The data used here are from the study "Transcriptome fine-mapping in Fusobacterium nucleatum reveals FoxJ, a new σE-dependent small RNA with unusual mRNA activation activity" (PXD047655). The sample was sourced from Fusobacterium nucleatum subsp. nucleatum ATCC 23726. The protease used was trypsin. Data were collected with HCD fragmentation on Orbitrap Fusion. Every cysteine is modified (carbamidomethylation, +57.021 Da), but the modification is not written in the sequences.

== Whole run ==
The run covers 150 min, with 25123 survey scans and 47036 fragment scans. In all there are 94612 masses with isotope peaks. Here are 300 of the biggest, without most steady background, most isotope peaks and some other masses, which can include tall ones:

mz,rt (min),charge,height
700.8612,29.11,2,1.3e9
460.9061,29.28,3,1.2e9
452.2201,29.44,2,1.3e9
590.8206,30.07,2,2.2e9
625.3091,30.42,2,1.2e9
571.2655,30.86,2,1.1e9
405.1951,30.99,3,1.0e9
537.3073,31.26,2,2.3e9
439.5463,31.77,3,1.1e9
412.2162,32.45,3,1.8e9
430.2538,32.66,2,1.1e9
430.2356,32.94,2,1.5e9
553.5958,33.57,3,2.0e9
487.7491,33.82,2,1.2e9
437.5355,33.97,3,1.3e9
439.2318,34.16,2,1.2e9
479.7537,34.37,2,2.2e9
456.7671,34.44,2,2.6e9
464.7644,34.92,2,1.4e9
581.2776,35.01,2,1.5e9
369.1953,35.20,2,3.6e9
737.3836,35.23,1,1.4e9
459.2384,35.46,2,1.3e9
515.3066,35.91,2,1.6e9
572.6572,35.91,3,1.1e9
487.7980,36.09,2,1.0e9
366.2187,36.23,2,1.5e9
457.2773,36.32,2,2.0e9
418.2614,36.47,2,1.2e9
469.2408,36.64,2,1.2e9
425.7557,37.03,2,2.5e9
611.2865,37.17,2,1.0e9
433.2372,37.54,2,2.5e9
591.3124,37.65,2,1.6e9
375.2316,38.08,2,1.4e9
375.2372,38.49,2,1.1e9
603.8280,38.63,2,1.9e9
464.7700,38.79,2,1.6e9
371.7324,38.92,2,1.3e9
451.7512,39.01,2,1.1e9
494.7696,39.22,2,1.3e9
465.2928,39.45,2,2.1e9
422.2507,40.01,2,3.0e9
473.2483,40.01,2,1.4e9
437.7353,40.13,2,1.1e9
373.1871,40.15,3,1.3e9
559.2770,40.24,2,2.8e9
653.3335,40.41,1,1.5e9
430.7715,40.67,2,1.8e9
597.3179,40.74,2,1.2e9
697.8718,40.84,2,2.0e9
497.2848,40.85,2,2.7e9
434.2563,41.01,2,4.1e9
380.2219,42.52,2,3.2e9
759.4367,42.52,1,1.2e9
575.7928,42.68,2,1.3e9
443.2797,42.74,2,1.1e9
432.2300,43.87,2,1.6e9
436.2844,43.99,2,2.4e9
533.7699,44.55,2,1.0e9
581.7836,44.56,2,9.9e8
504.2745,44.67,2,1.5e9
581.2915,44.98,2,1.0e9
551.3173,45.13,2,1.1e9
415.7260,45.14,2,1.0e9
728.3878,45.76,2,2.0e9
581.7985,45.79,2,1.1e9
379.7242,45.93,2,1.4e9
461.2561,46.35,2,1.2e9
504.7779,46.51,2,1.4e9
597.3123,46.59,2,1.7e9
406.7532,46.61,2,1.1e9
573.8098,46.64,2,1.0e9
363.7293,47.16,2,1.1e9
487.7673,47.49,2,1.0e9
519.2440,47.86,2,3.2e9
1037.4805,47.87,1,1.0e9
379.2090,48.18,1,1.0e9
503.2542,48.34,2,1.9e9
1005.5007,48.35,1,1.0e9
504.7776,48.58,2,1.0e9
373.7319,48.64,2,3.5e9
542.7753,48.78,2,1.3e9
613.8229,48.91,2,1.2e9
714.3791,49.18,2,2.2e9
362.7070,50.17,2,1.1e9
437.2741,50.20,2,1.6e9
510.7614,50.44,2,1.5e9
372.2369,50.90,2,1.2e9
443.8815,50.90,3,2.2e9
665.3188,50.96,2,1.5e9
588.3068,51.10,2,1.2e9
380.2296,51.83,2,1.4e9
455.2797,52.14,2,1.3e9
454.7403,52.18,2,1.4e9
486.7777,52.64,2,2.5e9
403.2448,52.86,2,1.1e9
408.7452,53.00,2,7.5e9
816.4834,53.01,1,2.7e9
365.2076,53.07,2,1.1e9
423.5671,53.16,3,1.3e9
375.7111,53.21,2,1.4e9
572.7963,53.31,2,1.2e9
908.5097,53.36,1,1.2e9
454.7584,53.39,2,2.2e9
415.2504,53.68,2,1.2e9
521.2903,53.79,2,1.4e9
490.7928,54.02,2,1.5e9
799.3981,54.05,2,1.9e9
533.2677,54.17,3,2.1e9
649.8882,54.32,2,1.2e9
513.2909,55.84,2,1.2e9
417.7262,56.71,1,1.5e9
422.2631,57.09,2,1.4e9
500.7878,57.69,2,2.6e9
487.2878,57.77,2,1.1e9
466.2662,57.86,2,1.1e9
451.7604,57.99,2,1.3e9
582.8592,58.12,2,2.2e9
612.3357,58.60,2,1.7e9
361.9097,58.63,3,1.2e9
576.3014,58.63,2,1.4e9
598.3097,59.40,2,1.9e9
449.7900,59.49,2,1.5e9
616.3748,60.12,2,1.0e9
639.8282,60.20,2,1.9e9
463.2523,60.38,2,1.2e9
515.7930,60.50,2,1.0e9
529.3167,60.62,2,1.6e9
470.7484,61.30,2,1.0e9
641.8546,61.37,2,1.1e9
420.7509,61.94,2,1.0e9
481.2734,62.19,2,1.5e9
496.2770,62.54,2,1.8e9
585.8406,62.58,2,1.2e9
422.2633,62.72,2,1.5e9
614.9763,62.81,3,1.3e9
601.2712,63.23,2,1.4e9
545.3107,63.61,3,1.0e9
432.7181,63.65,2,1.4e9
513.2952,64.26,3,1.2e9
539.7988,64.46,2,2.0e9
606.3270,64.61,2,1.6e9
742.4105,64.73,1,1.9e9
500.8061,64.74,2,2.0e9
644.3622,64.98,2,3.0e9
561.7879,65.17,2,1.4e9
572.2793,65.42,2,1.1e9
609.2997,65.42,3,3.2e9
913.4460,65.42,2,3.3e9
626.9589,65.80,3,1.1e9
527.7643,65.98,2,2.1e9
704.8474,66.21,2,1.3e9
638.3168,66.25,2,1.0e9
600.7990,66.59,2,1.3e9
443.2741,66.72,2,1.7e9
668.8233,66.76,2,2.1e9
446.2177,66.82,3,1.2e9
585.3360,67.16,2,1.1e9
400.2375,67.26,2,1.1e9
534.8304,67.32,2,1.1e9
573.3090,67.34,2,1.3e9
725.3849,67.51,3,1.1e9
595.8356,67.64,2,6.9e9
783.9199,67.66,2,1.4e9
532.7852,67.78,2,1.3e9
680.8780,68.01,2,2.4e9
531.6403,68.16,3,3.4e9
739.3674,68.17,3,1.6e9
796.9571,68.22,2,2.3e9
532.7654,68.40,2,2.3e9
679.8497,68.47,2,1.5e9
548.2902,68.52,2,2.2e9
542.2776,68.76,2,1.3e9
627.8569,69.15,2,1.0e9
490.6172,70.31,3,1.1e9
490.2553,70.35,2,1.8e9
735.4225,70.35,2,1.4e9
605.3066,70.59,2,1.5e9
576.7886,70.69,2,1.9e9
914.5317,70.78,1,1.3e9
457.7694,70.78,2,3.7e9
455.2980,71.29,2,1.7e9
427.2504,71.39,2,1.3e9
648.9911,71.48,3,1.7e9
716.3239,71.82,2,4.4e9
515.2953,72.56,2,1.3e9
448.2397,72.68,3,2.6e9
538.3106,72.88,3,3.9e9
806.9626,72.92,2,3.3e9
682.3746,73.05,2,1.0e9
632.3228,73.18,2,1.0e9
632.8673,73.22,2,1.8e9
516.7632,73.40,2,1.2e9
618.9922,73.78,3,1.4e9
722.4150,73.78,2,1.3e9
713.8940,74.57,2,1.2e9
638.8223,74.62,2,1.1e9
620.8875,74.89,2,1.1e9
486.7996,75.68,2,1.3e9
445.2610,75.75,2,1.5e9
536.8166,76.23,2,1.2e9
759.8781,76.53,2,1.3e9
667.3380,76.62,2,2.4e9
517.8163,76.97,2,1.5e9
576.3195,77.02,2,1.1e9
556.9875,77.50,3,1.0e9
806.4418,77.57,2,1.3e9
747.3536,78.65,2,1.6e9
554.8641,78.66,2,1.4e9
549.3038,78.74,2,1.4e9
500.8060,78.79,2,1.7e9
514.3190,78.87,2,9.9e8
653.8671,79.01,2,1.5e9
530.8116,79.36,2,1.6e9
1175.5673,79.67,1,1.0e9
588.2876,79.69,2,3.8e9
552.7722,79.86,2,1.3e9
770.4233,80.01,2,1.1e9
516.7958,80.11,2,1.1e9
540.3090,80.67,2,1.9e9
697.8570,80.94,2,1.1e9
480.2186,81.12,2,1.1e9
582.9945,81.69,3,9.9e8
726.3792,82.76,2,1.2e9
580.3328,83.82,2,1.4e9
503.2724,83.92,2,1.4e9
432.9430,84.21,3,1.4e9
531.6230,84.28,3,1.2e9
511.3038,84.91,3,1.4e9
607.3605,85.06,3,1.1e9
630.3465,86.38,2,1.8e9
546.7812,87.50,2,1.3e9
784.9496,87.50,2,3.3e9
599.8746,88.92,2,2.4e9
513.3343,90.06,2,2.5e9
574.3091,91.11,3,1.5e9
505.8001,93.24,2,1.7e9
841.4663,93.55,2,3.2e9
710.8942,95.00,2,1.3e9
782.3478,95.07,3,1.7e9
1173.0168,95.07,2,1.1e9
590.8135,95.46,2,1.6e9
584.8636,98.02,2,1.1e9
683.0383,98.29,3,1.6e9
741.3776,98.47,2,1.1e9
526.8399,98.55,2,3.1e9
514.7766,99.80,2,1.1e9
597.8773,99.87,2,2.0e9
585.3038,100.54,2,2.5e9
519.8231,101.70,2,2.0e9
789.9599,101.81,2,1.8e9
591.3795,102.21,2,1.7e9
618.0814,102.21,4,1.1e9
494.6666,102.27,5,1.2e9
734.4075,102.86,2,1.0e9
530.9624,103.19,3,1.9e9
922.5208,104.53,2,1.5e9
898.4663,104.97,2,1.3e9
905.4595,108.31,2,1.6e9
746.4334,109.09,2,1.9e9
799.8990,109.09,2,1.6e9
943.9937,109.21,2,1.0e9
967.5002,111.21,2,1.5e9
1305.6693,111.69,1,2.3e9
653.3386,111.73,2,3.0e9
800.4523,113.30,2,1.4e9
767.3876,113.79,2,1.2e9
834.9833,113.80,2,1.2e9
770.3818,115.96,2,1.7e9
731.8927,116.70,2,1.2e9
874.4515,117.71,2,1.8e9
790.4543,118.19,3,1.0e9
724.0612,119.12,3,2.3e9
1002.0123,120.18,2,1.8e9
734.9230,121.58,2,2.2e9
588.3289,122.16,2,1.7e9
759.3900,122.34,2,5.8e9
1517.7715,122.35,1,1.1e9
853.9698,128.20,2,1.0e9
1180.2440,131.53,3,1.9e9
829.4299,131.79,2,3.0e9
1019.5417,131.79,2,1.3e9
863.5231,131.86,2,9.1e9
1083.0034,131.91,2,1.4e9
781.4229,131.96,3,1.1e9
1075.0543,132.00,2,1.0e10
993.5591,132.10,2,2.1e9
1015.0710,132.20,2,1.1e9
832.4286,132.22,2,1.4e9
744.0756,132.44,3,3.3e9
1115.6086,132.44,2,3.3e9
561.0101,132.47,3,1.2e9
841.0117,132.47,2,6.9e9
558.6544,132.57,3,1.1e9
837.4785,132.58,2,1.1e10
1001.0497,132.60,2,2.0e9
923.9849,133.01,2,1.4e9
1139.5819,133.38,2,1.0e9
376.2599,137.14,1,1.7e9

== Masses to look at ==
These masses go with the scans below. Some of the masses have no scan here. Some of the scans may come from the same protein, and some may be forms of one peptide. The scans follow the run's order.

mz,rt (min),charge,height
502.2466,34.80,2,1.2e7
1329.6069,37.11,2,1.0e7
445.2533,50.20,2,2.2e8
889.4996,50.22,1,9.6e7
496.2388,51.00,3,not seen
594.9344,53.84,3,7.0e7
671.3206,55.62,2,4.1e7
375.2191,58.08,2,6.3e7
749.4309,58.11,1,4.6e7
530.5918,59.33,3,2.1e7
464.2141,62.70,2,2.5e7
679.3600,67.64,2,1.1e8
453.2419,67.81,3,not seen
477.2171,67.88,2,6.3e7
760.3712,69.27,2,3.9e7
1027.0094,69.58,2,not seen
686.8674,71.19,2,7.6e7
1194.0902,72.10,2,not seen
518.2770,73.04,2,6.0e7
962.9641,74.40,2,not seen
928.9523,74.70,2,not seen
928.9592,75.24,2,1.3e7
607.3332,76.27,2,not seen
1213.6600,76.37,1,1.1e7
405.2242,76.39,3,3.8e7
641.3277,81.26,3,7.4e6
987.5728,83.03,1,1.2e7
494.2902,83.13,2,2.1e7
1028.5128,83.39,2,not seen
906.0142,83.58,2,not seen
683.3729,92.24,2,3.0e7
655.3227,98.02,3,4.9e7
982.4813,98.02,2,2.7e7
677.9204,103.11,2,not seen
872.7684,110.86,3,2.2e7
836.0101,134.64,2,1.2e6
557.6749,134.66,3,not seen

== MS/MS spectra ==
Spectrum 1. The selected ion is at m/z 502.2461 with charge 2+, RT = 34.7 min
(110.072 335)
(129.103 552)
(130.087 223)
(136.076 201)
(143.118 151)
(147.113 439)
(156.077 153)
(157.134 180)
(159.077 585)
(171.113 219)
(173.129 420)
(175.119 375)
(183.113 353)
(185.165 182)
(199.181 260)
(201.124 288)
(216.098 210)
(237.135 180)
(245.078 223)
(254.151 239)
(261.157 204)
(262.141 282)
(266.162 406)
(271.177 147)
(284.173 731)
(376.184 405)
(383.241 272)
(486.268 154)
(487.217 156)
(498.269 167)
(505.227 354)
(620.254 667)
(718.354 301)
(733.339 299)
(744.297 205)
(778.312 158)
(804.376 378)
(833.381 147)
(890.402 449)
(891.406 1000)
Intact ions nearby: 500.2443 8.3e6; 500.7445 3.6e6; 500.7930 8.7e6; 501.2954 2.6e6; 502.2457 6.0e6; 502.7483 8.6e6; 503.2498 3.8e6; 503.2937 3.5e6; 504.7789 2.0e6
Possible peptides:
1. IGN(deam)GYDVHK (0.99)
From: 2-C-methyl-D-erythritol 2,4-cyclodiphosphate synthase (ispF, D5RFR2)
Peaks accounted for: 110.072 = immonium H | 129.103 = y1-H2O | 130.087 = y1-NH3 | 136.076 = immonium Y | 143.118 = a2 | 147.113 = y1 | 171.113 = b2 | 266.162 = y2-H2O | 284.173 = y2 | 383.241 = y3 | 498.269 = y4 | 718.354 = y6 | 833.381 = y7 | 890.402 = y8

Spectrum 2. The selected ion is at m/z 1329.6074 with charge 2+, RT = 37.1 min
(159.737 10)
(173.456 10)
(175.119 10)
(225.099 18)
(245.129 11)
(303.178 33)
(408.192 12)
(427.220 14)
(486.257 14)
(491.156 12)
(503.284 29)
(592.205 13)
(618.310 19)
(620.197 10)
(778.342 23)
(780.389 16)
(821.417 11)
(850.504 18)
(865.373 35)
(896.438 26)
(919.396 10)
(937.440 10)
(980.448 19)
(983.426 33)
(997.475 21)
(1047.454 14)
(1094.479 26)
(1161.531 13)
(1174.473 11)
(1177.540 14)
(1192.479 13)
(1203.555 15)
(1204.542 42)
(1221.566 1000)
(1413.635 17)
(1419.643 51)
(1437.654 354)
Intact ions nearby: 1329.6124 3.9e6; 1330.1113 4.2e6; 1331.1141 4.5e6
Possible peptides: no confident match

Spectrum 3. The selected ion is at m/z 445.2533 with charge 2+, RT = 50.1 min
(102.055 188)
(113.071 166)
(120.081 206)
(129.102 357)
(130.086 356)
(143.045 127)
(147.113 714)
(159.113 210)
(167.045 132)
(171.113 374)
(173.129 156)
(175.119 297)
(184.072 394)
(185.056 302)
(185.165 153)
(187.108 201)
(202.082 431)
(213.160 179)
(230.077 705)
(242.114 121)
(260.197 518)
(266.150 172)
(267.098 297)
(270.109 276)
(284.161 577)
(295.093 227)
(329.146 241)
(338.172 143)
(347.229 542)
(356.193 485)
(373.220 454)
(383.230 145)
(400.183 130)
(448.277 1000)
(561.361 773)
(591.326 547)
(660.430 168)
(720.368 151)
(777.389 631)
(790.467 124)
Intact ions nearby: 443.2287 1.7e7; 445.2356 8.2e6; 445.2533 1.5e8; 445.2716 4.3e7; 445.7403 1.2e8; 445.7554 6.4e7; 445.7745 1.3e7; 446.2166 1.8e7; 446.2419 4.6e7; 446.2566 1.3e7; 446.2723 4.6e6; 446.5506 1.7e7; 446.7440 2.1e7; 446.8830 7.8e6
Possible peptides:
1. NDVITSIK (0.99)
From: Uncharacterized protein (HMPREF0397_1010, D5RCS5)
Peaks accounted for: 129.102 = y1-H2O | 130.086 = y1-NH3 | 147.113 = y1 | 185.165 = int VI-CO | 202.082 = a2 | 213.160 = int VI | 230.077 = b2 | 260.197 = y2 | 329.146 = b3 | 347.229 = y3 | 448.277 = y4 | 561.361 = y5 | 660.430 = y6

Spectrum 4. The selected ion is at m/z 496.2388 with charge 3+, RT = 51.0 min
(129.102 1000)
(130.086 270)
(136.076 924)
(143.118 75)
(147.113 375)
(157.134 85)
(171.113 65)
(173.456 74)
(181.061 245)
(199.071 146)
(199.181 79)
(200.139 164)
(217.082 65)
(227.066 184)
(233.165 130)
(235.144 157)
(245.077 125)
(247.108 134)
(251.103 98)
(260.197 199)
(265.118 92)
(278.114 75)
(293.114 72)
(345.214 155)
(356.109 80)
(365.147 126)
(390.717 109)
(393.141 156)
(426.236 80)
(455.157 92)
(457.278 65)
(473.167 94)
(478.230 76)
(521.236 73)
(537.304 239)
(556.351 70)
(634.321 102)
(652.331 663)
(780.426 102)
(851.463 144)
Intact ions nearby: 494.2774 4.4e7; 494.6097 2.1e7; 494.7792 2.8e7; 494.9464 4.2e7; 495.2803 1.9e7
Possible peptides:
1. EDEYVAKN(deam)GGYLK (0.99)
From: Uncharacterized protein (HMPREF0397_1010, D5RCS5)
Peaks accounted for: 129.102 = y1-H2O | 130.086 = y1-NH3 | 136.076 = immonium Y | 143.118 = int VA-CO | 147.113 = y1 | 171.113 = int VA | 200.139 = int AK | 217.082 = a2 | 227.066 = b2-H2O | 245.077 = b2 | 260.197 = y2 | 265.118 = int EY-CO | 278.114 = int GGY | 293.114 = int EY | 356.109 = b3-H2O | 390.717 = y7++ | 393.141 = int N(deam)GGY | 426.236 = y8++ | 537.304 = y5 | 652.331 = y6 | 780.426 = y7 | 851.463 = y8

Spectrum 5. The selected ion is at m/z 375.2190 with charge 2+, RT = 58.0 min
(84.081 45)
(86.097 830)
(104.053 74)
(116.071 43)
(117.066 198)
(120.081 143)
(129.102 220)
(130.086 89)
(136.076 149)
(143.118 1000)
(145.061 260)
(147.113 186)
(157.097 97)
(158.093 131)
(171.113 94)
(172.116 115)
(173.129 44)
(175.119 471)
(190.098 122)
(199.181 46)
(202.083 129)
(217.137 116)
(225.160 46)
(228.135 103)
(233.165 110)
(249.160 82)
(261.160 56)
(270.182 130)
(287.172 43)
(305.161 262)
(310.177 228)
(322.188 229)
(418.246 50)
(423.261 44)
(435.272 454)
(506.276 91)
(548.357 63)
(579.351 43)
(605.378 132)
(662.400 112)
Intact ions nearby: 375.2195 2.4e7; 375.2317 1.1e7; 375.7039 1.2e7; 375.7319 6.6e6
Possible peptides:
1. SGGIIFR (0.99)
From: UDP-3-O-acyl-N-acetylglucosamine deacetylase (lpxC, D5RAK2)
Peaks accounted for: 86.097 = immonium L/I | 117.066 = a2 | 120.081 = immonium F | 143.118 = int GI-CO | 145.061 = b2 | 158.093 = y1-NH3 | 171.113 = int GI | 175.119 = y1 | 202.083 = b3 | 228.135 = int GGI | 233.165 = int IF-CO | 261.160 = int IF | 305.161 = y2-NH3 | 322.188 = y2 | 418.246 = y3-NH3 | 435.272 = y3 | 548.357 = y4 | 605.378 = y5 | 662.400 = y6

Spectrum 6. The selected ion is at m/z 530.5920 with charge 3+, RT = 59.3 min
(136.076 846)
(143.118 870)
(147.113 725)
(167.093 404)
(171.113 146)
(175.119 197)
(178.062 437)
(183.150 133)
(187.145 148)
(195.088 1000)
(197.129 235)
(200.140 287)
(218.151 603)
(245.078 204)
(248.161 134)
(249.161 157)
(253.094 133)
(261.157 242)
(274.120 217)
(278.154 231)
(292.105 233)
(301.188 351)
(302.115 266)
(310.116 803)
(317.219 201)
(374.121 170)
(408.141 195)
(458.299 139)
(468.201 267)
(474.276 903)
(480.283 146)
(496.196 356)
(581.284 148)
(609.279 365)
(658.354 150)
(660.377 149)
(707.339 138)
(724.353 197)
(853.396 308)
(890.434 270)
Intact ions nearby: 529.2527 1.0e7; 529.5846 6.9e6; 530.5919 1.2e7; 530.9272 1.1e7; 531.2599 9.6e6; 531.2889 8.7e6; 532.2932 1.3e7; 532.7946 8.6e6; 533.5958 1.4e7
Possible peptides:
1. GHDWLKEDEYVAK (0.99)
From: Uncharacterized protein (HMPREF0397_1010, D5RCS5)
Peaks accounted for: 136.076 = immonium Y | 143.118 = int VA-CO | 147.113 = y1 | 167.093 = a2 | 171.113 = int VA | 195.088 = b2 | 200.140 = y2-H2O | 218.151 = y2 | 245.078 = int ED | 253.094 = int HD | 274.120 = int DW-CO | 292.105 = b3-H2O | 302.115 = int DW | 310.116 = b3 | 317.219 = y3 | 374.121 = int EDE | 408.141 = int DEY | 468.201 = a4 | 480.283 = y4 | 496.196 = b4 | 581.284 = a5 | 609.279 = b5 | 724.353 = y6 | 853.396 = y7

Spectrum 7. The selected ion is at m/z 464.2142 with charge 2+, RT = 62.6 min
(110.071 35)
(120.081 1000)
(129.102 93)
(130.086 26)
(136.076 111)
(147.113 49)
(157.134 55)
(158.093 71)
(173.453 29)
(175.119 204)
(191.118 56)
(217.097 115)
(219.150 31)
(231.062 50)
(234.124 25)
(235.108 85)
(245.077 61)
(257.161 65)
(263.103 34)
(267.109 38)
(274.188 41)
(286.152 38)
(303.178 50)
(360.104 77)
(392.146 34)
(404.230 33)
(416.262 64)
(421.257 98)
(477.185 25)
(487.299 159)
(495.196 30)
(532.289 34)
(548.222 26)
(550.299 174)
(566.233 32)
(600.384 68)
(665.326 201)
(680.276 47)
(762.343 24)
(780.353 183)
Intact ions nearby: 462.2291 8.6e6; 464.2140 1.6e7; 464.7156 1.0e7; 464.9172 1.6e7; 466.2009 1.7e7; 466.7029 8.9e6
Possible peptides:
1. FDDEFVR (0.99)
From: UDP-3-O-acyl-N-acetylglucosamine deacetylase (lpxC, D5RAK2)
Peaks accounted for: 120.081 = immonium F | 158.093 = y1-NH3 | 175.119 = y1 | 231.062 = int DD | 235.108 = a2 | 245.077 = int DE | 257.161 = y2-NH3 | 263.103 = b2 | 274.188 = y2 | 360.104 = int DDE | 392.146 = int DEF | 404.230 = y3-NH3 | 421.257 = y3 | 532.289 = y4-H2O | 550.299 = y4 | 665.326 = y5 | 762.343 = y6-H2O | 780.353 = y6

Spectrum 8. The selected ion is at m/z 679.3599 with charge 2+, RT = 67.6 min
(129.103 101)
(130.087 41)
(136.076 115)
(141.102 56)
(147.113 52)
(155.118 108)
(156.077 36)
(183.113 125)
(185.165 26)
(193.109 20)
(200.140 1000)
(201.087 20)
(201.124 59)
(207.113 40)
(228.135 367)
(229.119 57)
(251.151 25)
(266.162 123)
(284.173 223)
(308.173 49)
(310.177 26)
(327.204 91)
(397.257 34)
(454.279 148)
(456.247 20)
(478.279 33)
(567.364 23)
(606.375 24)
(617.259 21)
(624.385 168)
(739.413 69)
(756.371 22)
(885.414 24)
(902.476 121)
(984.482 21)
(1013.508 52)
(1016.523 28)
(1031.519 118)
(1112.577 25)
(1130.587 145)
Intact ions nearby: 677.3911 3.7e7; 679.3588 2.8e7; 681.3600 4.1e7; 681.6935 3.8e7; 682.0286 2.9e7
Possible peptides:
1. NIVEYDGIGLHK (0.99)
From: UDP-3-O-acyl-N-acetylglucosamine deacetylase (lpxC, D5RAK2)
Peaks accounted for: 129.103 = y1-H2O | 130.087 = y1-NH3 | 136.076 = immonium Y | 147.113 = y1 | 200.140 = a2 | 201.124 = int VE-CO | 228.135 = b2 | 229.119 = int VE | 251.151 = int LH | 266.162 = y2-H2O | 284.173 = y2 | 308.173 = int GLH | 310.177 = b3-NH3 | 327.204 = b3 | 397.257 = y3 | 454.279 = y4 | 456.247 = b4 | 567.364 = y5 | 624.385 = y6 | 739.413 = y7 | 902.476 = y8 | 1013.508 = y9-H2O | 1031.519 = y9 | 1112.577 = y10-H2O | 1130.587 = y10

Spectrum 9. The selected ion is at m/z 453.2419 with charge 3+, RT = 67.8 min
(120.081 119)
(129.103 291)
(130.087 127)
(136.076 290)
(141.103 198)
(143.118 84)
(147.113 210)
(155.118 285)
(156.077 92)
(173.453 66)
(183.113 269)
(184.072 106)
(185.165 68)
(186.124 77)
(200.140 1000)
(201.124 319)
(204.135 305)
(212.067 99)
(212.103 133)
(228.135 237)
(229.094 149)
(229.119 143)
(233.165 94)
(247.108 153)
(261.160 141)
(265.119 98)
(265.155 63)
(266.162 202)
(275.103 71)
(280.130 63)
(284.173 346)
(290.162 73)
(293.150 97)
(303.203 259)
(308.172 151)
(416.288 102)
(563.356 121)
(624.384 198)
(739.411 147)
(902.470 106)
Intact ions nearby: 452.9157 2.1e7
The same neutral mass as scan 8, in a different charge state and at about the same time. Shared peaks include scan 8's b2, y1, y2, y6, y7 and y8.
Possible peptides:
1. NIVEYDGIGLHK (0.99)
From: UDP-3-O-acyl-N-acetylglucosamine deacetylase (lpxC, D5RAK2)
Peaks accounted for: 129.103 = y1-H2O | 130.087 = y1-NH3 | 136.076 = immonium Y | 147.113 = y1 | 200.140 = a2 | 228.135 = b2 | 266.162 = y2-H2O | 284.173 = y2 | 308.172 = int GLH | 624.384 = y6 | 739.411 = y7 | 902.470 = y8

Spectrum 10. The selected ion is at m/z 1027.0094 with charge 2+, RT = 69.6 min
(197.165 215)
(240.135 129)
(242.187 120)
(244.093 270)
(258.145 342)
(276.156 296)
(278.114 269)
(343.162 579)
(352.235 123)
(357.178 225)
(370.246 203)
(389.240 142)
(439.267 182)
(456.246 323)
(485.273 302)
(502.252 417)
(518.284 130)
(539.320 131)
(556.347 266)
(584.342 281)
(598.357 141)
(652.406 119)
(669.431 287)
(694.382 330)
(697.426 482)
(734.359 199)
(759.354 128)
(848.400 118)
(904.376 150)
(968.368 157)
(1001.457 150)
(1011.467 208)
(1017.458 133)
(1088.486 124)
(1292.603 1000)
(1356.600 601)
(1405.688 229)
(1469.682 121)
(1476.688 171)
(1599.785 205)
Possible peptides:
1. KIQDVLPTM(ox)YNSEEIEK (0.99)
From: Uncharacterized protein (HMPREF0397_1010, D5RCS5)
Peaks accounted for: 242.187 = b2 | 258.145 = y2-H2O | 276.156 = y2 | 343.162 = int QDV | 352.235 = b3-H2O | 357.178 = int IQD | 370.246 = b3 | 389.240 = y3 | 456.246 = int IQDV | 485.273 = b4 | 518.284 = y4 | 556.347 = a5 | 584.342 = b5 | 669.431 = a6 | 697.426 = b6 | 734.359 = y6 | 848.400 = y7 | 1011.467 = y8 | 1292.603 = y11-CH4SO | 1356.600 = y11 | 1405.688 = y12-CH4SO | 1469.682 = y12

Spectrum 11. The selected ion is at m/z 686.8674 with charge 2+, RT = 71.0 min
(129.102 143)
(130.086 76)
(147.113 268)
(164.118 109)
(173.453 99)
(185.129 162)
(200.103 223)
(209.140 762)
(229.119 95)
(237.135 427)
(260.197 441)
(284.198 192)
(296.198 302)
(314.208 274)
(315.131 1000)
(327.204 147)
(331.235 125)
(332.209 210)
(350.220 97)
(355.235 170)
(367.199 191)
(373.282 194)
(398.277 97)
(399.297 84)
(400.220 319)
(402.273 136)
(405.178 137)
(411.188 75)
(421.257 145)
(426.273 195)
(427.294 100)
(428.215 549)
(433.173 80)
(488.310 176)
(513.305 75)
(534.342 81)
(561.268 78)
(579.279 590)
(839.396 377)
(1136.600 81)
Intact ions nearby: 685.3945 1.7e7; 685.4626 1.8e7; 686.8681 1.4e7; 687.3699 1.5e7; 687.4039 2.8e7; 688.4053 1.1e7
Possible peptides:
1. HVIALPYPDGYK (0.99)
From: UDP-3-O-acyl-N-acetylglucosamine deacetylase (lpxC, D5RAK2)
Peaks accounted for: 129.102 = y1-H2O | 130.086 = y1-NH3 | 147.113 = y1 | 209.140 = a2 | 237.135 = b2 | 284.198 = int VIA | 332.209 = b3-H2O | 350.220 = b3 | 367.199 = y3 | 421.257 = b4 | 433.173 = int YPDG | 534.342 = b5 | 561.268 = y5-H2O | 579.279 = y5 | 839.396 = y7 | 1136.600 = y10

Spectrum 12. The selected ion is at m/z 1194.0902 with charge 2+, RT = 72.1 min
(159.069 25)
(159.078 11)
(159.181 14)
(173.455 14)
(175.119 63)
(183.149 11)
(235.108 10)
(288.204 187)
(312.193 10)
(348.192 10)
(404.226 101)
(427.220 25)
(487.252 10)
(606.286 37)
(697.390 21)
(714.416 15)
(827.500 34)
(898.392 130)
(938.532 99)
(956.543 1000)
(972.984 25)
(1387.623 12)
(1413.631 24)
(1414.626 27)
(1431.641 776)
Possible peptides: unassigned

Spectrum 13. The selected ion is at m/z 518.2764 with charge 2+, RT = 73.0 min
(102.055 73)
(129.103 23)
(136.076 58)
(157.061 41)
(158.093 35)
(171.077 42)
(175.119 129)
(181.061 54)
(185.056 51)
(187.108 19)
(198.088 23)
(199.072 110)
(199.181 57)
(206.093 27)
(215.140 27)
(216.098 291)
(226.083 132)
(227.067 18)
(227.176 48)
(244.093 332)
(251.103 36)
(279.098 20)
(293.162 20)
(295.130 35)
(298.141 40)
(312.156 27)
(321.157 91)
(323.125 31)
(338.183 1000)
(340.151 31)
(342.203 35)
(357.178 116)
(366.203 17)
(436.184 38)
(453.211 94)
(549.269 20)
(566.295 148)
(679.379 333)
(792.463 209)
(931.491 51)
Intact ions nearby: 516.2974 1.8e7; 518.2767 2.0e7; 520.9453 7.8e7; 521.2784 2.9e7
Possible peptides:
1. NEILLDYR (0.99)
From: UDP-3-O-acyl-N-acetylglucosamine deacetylase (lpxC, D5RAK2)
Peaks accounted for: 102.055 = immonium E | 136.076 = immonium Y | 158.093 = y1-NH3 | 175.119 = y1 | 199.181 = int IL-CO | 216.098 = a2 | 226.083 = b2-H2O | 227.067 = b2-NH3 | 227.176 = int IL | 244.093 = b2 | 251.103 = int DY-CO | 279.098 = int DY | 321.157 = y2-NH3 | 338.183 = y2 | 340.151 = b3-NH3 | 342.203 = int LLD | 357.178 = b3 | 436.184 = y3-NH3 | 453.211 = y3 | 549.269 = y4-NH3 | 566.295 = y4 | 679.379 = y5 | 792.463 = y6

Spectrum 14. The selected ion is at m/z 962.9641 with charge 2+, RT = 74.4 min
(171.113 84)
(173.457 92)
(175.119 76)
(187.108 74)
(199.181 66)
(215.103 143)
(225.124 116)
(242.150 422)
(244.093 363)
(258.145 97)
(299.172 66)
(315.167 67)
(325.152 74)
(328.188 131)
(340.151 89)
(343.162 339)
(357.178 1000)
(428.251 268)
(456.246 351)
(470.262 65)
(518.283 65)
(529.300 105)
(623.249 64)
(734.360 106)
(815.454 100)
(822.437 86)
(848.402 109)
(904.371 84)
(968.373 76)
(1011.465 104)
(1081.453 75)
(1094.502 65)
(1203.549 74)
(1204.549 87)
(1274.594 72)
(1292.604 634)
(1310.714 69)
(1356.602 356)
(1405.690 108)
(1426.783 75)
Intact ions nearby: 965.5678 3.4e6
Compared with scan 10, this peptide measures about 128.09 Da lighter. The peaks in common include scan 10's y4, y6, y7, y8 and y11. Shifted by that mass: scan 10's b3 to 242.150 (b2 here), b4 to 357.178 (b3 here), b5 to 456.246 (b4 here).
Possible peptides:
1. IQDVLPTM(ox)YNSEEIEK (0.99)
From: Uncharacterized protein (HMPREF0397_1010, D5RCS5)
Peaks accounted for: 187.108 = int DV-CO | 215.103 = int DV | 225.124 = b2-NH3 | 242.150 = b2 | 244.093 = int QD | 258.145 = y2-H2O | 328.188 = int DVL | 340.151 = b3-NH3 | 343.162 = int QDV | 357.178 = b3 | 428.251 = a4 | 456.246 = b4 | 518.283 = y4 | 623.249 = int PTM(ox)YN | 734.360 = y6 | 848.402 = y7 | 1011.465 = y8 | 1094.502 = y9-CH4SO | 1292.604 = y11-CH4SO | 1356.602 = y11 | 1405.690 = y12-CH4SO

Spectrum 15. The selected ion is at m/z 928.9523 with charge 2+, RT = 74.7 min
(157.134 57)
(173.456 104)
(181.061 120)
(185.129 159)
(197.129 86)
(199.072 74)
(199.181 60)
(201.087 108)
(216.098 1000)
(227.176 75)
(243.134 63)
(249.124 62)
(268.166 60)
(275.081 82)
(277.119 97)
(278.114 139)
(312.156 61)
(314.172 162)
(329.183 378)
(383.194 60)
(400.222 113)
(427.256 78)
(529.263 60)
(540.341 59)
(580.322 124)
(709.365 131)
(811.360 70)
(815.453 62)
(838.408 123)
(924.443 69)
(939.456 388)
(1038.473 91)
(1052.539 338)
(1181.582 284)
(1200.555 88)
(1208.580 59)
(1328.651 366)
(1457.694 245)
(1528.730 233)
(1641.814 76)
Possible peptides:
1. SQLAEFEITEENYRK (0.99)
From: UDP-3-O-acyl-N-acetylglucosamine deacetylase (lpxC, D5RAK2)
Peaks accounted for: 157.134 = int LA-CO | 185.129 = int LA | 199.072 = b2-NH3 | 201.087 = int AE | 216.098 = b2 | 243.134 = int EI | 249.124 = int EF-CO | 277.119 = int EF | 278.114 = int NY | 312.156 = b3-NH3 | 314.172 = int LAE | 329.183 = b3 | 383.194 = b4-NH3 | 400.222 = b4 | 529.263 = b5 | 580.322 = y4 | 709.365 = y5 | 838.408 = y6 | 939.456 = y7 | 1052.539 = y8 | 1181.582 = y9 | 1328.651 = y10 | 1457.694 = y11 | 1528.730 = y12 | 1641.814 = y13

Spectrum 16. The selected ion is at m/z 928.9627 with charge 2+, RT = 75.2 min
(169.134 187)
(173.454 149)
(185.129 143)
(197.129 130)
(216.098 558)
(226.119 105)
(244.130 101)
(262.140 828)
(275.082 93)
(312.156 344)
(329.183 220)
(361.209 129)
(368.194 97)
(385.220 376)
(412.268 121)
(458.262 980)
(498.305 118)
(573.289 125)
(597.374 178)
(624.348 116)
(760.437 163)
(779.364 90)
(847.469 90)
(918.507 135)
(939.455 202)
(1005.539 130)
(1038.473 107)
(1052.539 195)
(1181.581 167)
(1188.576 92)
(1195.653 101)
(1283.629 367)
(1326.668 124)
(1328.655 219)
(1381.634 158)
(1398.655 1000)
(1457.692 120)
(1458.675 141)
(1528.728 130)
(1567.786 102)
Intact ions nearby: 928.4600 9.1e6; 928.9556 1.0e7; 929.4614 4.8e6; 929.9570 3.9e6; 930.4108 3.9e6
The same precursor as scan 15. The peaks in common include that scan's b2, b3, y7, y8, y9, y10, y11 and y12.
Possible peptides:
1. SQLAEFEITEENYRK (0.90)
From: UDP-3-O-acyl-N-acetylglucosamine deacetylase (lpxC, D5RAK2)
Peaks accounted for: 216.098 = b2 | 312.156 = b3-NH3 | 329.183 = b3 | 939.455 = y7 | 1052.539 = y8 | 1181.581 = y9 | 1328.655 = y10 | 1457.692 = y11 | 1528.728 = y12
Another precursor seems to contribute: RLDLVYSASYDDPVDK, charge 2, m/z 928.46; its peaks: 262.140 = y2 | 361.209 = y3 | 385.220 = b3 | 458.262 = y4 | 498.305 = b4 | 573.289 = y5 | 597.374 = b5 | 760.437 = b6 | 847.469 = b7 | 918.507 = b8 | 1005.539 = b9 | 1283.629 = b11 | 1398.655 = b12

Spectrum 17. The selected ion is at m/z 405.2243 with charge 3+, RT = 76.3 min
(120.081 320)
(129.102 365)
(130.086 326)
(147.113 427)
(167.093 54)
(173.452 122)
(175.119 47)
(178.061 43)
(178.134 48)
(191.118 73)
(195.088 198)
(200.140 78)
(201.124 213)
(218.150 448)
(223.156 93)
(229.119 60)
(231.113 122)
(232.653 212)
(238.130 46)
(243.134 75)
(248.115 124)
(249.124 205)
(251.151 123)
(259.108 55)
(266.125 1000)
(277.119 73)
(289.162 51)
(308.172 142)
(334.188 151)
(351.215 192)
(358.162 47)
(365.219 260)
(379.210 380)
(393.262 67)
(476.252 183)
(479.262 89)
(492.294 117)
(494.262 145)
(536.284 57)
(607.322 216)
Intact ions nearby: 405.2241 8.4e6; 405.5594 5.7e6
Possible peptides:
1. AGHLIDIEFAK (0.99)
From: UDP-3-O-acyl-N-acetylglucosamine deacetylase (lpxC, D5RAK2)
Peaks accounted for: 120.081 = immonium F | 129.102 = y1-H2O | 130.086 = y1-NH3 | 147.113 = y1 | 167.093 = int GH-CO | 195.088 = int GH | 200.140 = y2-H2O | 201.124 = y2-NH3 | 218.150 = y2 | 223.156 = int HL-CO | 229.119 = int ID | 238.130 = a3 | 243.134 = int IE | 248.115 = b3-H2O | 249.124 = int EF-CO | 251.151 = int HL | 259.108 = int EF-H2O | 266.125 = b3 | 277.119 = int EF | 308.172 = int GHL | 351.215 = a4 | 358.162 = int DIE | 365.219 = y3 | 379.210 = b4 | 476.252 = y4-H2O | 479.262 = int HLID | 492.294 = b5 | 494.262 = y4 | 607.322 = b6

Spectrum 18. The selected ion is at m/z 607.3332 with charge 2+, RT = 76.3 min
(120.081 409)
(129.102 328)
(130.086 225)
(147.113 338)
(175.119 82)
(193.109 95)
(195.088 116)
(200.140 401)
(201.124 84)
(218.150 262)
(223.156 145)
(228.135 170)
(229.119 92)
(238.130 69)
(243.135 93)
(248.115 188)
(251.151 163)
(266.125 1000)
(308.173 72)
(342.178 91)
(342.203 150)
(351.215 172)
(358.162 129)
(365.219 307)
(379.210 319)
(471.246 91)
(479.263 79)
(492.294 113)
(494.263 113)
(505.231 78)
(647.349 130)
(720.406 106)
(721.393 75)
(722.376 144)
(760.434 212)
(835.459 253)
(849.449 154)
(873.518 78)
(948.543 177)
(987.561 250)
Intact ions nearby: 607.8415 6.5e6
The same neutral mass as scan 17, in a different charge state and at about the same time. Shared peaks include that scan's b3, b4, b5, y1, y2, y3 and y4.
Possible peptides:
1. AGHLIDIEFAK (0.99)
From: UDP-3-O-acyl-N-acetylglucosamine deacetylase (lpxC, D5RAK2)
Peaks accounted for: 120.081 = immonium F | 129.102 = y1-H2O | 130.086 = y1-NH3 | 147.113 = y1 | 195.088 = int GH | 200.140 = y2-H2O | 201.124 = y2-NH3 | 218.150 = y2 | 223.156 = int HL-CO | 229.119 = int ID | 238.130 = a3 | 243.135 = int IE | 248.115 = b3-H2O | 251.151 = int HL | 266.125 = b3 | 308.173 = int GHL | 342.203 = int LID | 351.215 = a4 | 358.162 = int DIE | 365.219 = y3 | 379.210 = b4 | 471.246 = int IDIE | 479.263 = int HLID | 492.294 = b5 | 494.263 = y4 | 505.231 = int DIEF | 720.406 = b7 | 722.376 = y6 | 835.459 = y7 | 849.449 = b8 | 948.543 = y8

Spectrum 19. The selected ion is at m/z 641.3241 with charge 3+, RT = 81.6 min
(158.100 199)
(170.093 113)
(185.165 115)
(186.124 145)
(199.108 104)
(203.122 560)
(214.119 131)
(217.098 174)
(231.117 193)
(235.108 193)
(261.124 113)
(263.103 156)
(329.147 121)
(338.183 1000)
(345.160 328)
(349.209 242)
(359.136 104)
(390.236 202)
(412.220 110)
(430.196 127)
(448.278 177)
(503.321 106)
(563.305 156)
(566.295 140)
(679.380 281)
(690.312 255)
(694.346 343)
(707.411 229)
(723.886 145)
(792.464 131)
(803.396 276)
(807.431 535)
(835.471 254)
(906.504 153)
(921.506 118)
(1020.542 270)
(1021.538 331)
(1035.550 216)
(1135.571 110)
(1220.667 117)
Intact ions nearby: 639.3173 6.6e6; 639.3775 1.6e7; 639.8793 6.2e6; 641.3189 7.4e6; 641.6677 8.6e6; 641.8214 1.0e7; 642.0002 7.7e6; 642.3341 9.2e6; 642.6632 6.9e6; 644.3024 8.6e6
Relative to scan 13, this peptide measures about 886.41 Da heavier. The peaks in common include that scan's y2, y4, y5 and y6.
Possible peptides:
1. MVNMPEGKNEILLDYR (0.99)
From: UDP-3-O-acyl-N-acetylglucosamine deacetylase (lpxC, D5RAK2)
Peaks accounted for: 203.122 = a2 | 231.117 = b2 | 338.183 = y2 | 345.160 = b3 | 412.220 = int PEGK | 566.295 = y4 | 679.380 = y5 | 723.886 = y12++ | 792.464 = y6 | 921.506 = y7 | 1035.550 = y8 | 1220.667 = y10
Another precursor seems to contribute: FNGGVIMDVTTK, charge 2, m/z 641.33; its peaks: 349.209 = y3 | 448.278 = y4 | 563.305 = y5 | 694.346 = y6 | 807.431 = y7 | 906.504 = y8 | 1020.542 = y10

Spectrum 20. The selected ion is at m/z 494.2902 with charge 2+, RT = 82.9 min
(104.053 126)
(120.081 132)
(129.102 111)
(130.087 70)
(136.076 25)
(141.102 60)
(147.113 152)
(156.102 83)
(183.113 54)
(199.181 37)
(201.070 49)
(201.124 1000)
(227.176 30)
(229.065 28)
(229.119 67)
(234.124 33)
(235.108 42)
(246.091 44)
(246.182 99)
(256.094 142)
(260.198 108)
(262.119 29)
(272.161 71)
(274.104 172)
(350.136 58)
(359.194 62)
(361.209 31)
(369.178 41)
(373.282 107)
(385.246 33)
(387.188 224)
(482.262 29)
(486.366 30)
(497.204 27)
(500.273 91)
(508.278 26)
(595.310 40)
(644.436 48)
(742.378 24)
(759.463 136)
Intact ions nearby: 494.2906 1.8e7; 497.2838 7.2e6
Possible peptides:
1. DIDSAILLK (0.99)
From: 2-C-methyl-D-erythritol 2,4-cyclodiphosphate synthase (ispF, D5RFR2)
Peaks accounted for: 129.102 = y1-H2O | 130.087 = y1-NH3 | 147.113 = y1 | 199.181 = int IL-CO | 201.124 = a2 | 227.176 = int IL | 229.119 = b2 | 256.094 = int DSA-H2O | 260.198 = y2 | 272.161 = int SAI | 274.104 = int DSA | 373.282 = y3 | 385.246 = int SAIL | 387.188 = int IDSA | 486.366 = y4 | 644.436 = y6 | 759.463 = y7
Another precursor seems to contribute: MNFSFDVK, charge 2, m/z 494.23; its peaks: 246.091 = b2 | 246.182 = y2 | 361.209 = y3 | 508.278 = y4 | 595.310 = y5 | 742.378 = y6

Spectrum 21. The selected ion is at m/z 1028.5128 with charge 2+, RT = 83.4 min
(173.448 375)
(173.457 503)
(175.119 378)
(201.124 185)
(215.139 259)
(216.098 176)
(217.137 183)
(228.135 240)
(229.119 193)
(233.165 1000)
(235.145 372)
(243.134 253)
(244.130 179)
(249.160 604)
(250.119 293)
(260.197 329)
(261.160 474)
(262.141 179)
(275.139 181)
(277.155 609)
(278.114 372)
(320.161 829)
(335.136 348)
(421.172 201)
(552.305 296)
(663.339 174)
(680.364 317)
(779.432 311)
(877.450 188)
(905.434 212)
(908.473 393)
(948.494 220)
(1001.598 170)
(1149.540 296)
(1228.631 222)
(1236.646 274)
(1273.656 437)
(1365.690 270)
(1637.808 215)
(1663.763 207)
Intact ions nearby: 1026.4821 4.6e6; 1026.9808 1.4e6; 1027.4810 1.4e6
Possible peptides:
1. GVYVSGQETQVEVQYELK (0.99)
From: Uncharacterized protein (HMPREF0397_1010, D5RCS5)
Peaks accounted for: 244.130 = int VSG | 260.197 = y2 | 320.161 = b3 | 421.172 = int QYE | 552.305 = y4 | 663.339 = y5-NH3 | 680.364 = y5 | 779.432 = y6 | 908.473 = y7 | 1236.646 = y10 | 1365.690 = y11 | 1637.808 = y14

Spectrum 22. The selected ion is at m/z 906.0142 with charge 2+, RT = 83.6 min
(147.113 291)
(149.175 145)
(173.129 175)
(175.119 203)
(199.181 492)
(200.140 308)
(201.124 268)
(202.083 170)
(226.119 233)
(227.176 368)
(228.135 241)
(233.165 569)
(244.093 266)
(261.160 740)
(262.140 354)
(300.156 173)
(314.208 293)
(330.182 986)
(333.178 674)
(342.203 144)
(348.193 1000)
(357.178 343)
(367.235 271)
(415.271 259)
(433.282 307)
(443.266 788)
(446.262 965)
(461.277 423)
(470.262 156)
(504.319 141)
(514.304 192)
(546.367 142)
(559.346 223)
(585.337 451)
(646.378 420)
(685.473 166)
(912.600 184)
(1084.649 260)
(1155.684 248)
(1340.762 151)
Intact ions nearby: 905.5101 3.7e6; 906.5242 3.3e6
Possible peptides: none found

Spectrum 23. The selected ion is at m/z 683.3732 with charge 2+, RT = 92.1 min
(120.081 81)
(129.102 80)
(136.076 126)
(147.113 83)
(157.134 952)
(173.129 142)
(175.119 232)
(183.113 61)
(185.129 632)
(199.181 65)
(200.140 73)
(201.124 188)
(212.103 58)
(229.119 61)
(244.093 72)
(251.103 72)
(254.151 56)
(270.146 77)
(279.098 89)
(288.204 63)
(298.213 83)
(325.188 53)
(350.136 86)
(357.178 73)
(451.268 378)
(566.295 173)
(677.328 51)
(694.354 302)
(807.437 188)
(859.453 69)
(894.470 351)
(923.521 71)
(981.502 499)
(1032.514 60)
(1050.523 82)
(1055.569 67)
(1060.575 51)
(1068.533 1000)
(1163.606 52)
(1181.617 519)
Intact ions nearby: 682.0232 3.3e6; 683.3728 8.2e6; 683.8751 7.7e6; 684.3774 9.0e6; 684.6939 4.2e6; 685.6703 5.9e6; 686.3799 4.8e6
Possible peptides:
1. AILSSSLQDYIR (0.99)
From: Uncharacterized protein (HMPREF0397_1815, D5RF29)
Peaks accounted for: 136.076 = immonium Y | 157.134 = a2 | 173.129 = int LS-CO | 175.119 = y1 | 183.113 = int LS-H2O | 185.129 = b2 | 201.124 = int LS | 244.093 = int QD | 251.103 = int DY-CO | 279.098 = int DY | 288.204 = y2 | 298.213 = b3 | 357.178 = int LQD | 451.268 = y3 | 566.295 = y4 | 677.328 = y5-NH3 | 694.354 = y5 | 807.437 = y6 | 894.470 = y7 | 981.502 = y8 | 1050.523 = y9-H2O | 1068.533 = y9 | 1163.606 = y10-H2O | 1181.617 = y10

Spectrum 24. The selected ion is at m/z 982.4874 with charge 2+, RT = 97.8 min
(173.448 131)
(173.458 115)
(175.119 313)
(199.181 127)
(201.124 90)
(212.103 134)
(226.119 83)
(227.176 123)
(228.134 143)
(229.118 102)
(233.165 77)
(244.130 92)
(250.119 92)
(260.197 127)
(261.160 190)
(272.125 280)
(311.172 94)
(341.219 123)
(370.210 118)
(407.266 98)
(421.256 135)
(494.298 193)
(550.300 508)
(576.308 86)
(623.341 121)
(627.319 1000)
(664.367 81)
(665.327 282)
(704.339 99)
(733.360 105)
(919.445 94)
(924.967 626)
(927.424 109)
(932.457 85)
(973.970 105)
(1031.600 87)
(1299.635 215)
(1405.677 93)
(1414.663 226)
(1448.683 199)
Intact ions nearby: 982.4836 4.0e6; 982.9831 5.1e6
Against scan 7, the neutral mass is about 1036.55 Da heavier. Recurring here: that scan's y1, y3, y4 and y5. Shifted by that mass: that scan's b2 to 1299.635 (b12 here).
Possible peptides:
1. DGVLNPDGLRFDDEFVR (0.90)
From: UDP-3-O-acyl-N-acetylglucosamine deacetylase (lpxC, D5RAK2)
Peaks accounted for: 175.119 = y1 | 212.103 = int NP | 228.134 = int LN | 244.130 = a3 | 272.125 = b3 | 421.256 = y3 | 550.300 = y4 | 627.319 = y10++ | 665.327 = y5 | 733.360 = y12++ | 924.967 = y16++ | 927.424 = y7 | 973.970 = p-NH3++ | 1299.635 = b12 | 1414.663 = b13 | 1448.683 = y12-NH3

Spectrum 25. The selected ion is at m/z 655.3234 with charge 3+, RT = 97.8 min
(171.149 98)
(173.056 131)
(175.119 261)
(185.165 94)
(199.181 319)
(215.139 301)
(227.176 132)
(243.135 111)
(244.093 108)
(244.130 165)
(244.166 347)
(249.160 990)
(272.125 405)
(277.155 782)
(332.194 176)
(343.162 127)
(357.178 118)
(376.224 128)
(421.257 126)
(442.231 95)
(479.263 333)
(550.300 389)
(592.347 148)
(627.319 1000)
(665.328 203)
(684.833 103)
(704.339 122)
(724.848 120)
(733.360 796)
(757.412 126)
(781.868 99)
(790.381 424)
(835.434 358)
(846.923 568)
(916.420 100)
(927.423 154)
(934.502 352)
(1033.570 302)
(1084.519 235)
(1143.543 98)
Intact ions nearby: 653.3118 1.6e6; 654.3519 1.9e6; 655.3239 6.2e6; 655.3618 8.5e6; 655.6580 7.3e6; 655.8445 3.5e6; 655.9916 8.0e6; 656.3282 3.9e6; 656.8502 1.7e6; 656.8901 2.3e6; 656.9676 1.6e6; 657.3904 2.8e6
The same neutral mass as scan 24, at another charge and at about the same time. The peaks in common include that scan's b3, y1, y3, y4, y5, y7, y10++ and y12++.
Possible peptides:
1. DGVLNPDGLRFDDEFVR (0.99)
From: UDP-3-O-acyl-N-acetylglucosamine deacetylase (lpxC, D5RAK2)
Peaks accounted for: 173.056 = b2 | 175.119 = y1 | 244.130 = a3 | 272.125 = b3 | 421.257 = y3 | 550.300 = y4 | 627.319 = y10++ | 665.328 = y5 | 684.833 = y11++ | 724.848 = y12-NH3++ | 733.360 = y12++ | 781.868 = y13-NH3++ | 790.381 = y13++ | 846.923 = y14++ | 927.423 = y7

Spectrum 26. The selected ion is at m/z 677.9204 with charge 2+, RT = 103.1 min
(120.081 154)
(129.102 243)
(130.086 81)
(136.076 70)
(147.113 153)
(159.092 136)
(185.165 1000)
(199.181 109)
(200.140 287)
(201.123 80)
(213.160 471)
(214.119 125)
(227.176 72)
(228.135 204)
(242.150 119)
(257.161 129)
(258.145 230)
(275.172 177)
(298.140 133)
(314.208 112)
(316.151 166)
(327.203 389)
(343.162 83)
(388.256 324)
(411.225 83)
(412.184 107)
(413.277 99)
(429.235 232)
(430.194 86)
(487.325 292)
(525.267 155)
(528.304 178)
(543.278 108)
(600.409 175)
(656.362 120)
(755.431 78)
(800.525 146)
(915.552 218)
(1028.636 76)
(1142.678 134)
Possible peptides:
1. IVNLDSIIVIQK (0.99)
From: 2-C-methyl-D-erythritol 2,4-cyclodiphosphate synthase (ispF, D5RFR2)
Peaks accounted for: 129.102 = y1-H2O | 130.086 = y1-NH3 | 147.113 = y1 | 185.165 = a2 | 199.181 = int II-CO | 200.140 = int NL-CO | 201.123 = int SI | 213.160 = b2 | 214.119 = int VN | 227.176 = int II | 228.135 = int NL | 242.150 = int IQ | 257.161 = y2-H2O | 258.145 = y2-NH3 | 275.172 = y2 | 298.140 = int LDS-H2O | 314.208 = int SII | 316.151 = int LDS | 327.203 = b3 | 343.162 = int NLD | 388.256 = y3 | 413.277 = int SIIV | 429.235 = int LDSI | 430.194 = int NLDS | 487.325 = y4 | 600.409 = y5 | 755.431 = b7 | 800.525 = y7 | 915.552 = y8 | 1028.636 = y9 | 1142.678 = y10

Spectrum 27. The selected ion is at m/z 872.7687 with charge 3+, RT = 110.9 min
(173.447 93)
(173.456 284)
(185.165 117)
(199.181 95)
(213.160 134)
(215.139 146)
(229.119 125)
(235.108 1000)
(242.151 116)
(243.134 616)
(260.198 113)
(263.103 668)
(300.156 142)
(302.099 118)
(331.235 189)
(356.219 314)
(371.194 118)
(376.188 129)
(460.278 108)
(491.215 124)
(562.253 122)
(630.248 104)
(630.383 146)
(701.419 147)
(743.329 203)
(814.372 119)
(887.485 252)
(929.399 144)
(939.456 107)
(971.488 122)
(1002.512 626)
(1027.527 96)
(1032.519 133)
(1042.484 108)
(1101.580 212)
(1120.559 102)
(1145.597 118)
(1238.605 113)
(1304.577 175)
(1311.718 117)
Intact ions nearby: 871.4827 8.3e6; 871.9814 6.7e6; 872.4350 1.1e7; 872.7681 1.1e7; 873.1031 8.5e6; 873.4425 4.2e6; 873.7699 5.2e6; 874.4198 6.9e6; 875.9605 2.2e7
Possible peptides: unknown
Several fragments fit a peptide of similar m/z: DFLDALDENRDPLVDGEAGLEAIK, charge 3, m/z 872.43; its peaks: 260.198 = y2 | 263.103 = b2 | 331.235 = y3 | 376.188 = b3 | 460.278 = y4 | 491.215 = b4 | 562.253 = b5 | 630.383 = y6 | 701.419 = y7 | 887.485 = y9 | 1002.512 = y10 | 1101.580 = y11 | 1304.577 = b11 | 1311.718 = y13

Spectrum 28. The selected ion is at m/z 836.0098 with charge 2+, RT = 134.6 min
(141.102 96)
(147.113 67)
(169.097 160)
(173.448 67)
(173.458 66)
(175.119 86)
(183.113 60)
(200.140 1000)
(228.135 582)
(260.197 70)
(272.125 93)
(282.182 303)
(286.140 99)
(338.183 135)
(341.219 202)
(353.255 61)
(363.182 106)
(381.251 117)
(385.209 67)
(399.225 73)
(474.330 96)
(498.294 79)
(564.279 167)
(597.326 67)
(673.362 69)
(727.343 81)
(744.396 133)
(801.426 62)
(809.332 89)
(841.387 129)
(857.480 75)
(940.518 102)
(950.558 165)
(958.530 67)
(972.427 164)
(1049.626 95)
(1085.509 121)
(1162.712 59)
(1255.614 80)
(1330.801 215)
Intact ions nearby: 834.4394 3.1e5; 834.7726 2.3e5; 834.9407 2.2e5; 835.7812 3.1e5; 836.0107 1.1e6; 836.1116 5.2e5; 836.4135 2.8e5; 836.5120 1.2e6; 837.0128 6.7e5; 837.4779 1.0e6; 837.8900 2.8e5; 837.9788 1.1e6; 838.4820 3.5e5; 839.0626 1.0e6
Possible peptides:
1. NILPALVSEFITLLK (0.99)
From: ABC transporter, permease protein (HMPREF0397_1368, D5RDT3)
Peaks accounted for: 141.102 = int PA-CO | 147.113 = y1 | 169.097 = int PA | 200.140 = a2 | 228.135 = b2 | 260.197 = y2 | 282.182 = int LPA | 341.219 = b3 | 381.251 = int PALV | 474.330 = y4 | 597.326 = int PALVSE | 950.558 = y8 | 1049.626 = y9 | 1162.712 = y10 | 1330.801 = y12
Another precursor seems to contribute: VDGLLVGVIANAQGLLMNYPEYR, charge 3, m/z 835.78; its peaks: 175.119 = y1 | 272.125 = b3 | 338.183 = y2 | 385.209 = b4 | 498.294 = b5 | 564.279 = y4 | 727.343 = y5 | 841.387 = y6 | 972.427 = y7 | 1085.509 = y8 | 1255.614 = y10

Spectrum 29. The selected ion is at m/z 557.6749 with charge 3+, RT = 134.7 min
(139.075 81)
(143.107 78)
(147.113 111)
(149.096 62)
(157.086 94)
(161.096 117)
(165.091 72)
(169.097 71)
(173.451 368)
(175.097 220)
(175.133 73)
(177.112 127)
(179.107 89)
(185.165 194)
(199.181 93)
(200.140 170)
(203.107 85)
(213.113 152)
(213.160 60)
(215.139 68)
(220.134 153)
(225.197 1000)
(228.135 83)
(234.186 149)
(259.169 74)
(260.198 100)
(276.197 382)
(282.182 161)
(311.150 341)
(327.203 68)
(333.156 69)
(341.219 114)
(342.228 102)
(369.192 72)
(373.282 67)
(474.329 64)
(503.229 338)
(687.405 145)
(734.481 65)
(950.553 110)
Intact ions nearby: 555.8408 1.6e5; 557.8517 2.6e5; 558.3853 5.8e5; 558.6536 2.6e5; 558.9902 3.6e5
Same neutral mass as scan 28, in a different charge state and at about the same time. The peaks in common include scan 28's b2, b3, y1, y2, y4 and y8.
Possible peptides:
1. NILPALVSEFITLLK (0.90)
From: ABC transporter, permease protein (HMPREF0397_1368, D5RDT3)
Peaks accounted for: 147.113 = y1 | 200.140 = a2 | 228.135 = b2 | 260.198 = y2 | 341.219 = b3 | 373.282 = y3 | 474.329 = y4 | 734.481 = y6 | 950.553 = y8

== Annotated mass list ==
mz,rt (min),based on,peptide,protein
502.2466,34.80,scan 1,IGN(deam)GYDVHK,ispF
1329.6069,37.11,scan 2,not assigned,-
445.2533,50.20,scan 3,NDVITSIK,Uncharacterized protein (D5RCS5)
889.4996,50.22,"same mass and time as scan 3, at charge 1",NDVITSIK,Uncharacterized protein (D5RCS5)
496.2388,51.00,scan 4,EDEYVAKN(deam)GGYLK,Uncharacterized protein (D5RCS5)
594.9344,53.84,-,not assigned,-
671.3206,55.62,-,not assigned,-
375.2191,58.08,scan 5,SGGIIFR,lpxC
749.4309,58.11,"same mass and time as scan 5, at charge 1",SGGIIFR,lpxC
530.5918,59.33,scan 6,GHDWLKEDEYVAK,Uncharacterized protein (D5RCS5)
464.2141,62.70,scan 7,FDDEFVR,lpxC
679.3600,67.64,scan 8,NIVEYDGIGLHK,lpxC
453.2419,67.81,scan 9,NIVEYDGIGLHK,lpxC
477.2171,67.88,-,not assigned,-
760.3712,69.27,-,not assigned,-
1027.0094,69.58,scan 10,KIQDVLPTM(ox)YNSEEIEK,Uncharacterized protein (D5RCS5)
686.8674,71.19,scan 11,HVIALPYPDGYK,lpxC
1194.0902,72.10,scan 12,not assigned,-
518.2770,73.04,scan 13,NEILLDYR,lpxC
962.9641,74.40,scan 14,IQDVLPTM(ox)YNSEEIEK,Uncharacterized protein (D5RCS5)
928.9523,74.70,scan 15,SQLAEFEITEENYRK,lpxC
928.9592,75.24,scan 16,SQLAEFEITEENYRK,lpxC
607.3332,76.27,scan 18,AGHLIDIEFAK,lpxC
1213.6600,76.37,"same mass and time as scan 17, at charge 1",AGHLIDIEFAK,lpxC
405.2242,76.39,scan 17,AGHLIDIEFAK,lpxC
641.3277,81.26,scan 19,MVNMPEGKNEILLDYR,lpxC
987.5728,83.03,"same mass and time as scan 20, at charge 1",DIDSAILLK,ispF
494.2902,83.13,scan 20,DIDSAILLK,ispF
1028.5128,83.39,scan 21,GVYVSGQETQVEVQYELK,Uncharacterized protein (D5RCS5)
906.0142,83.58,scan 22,not assigned,-
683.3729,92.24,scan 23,AILSSSLQDYIR,Uncharacterized protein (D5RF29)
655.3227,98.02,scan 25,DGVLNPDGLRFDDEFVR,lpxC
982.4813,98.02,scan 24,DGVLNPDGLRFDDEFVR,lpxC
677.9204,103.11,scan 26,IVNLDSIIVIQK,ispF
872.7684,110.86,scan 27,not assigned,-
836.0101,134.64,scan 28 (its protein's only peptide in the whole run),NILPALVSEFITLLK,"ABC transporter, permease protein (D5RDT3) (rests on one peptide)"
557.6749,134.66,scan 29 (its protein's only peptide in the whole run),NILPALVSEFITLLK,"ABC transporter, permease protein (D5RDT3) (rests on one peptide)"

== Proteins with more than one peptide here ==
- Scans 1, 20 and 26: 3 peptides of 2-C-methyl-D-erythritol 2,4-cyclodiphosphate synthase (ispF, D5RFR2). These scans cover residues 4-12, 71-79 and 92-103 of its 164 residues.
- Scans 3, 4, 6, 10, 14 and 21: 6 peptides of Uncharacterized protein (HMPREF0397_1010, D5RCS5). These scans cover residues 28-53, 61-79 and 88-104 of its 134 residues.
- Scans 5, 7, 8, 9, 11, 13, 15, 16, 17, 18, 19, 24 and 25: 9 peptides of UDP-3-O-acyl-N-acetylglucosamine deacetylase (lpxC, D5RAK2). These scans cover residues 14-25, 38-60, 149-160, 174-188, 225-241 and 267-277 of its 283 residues.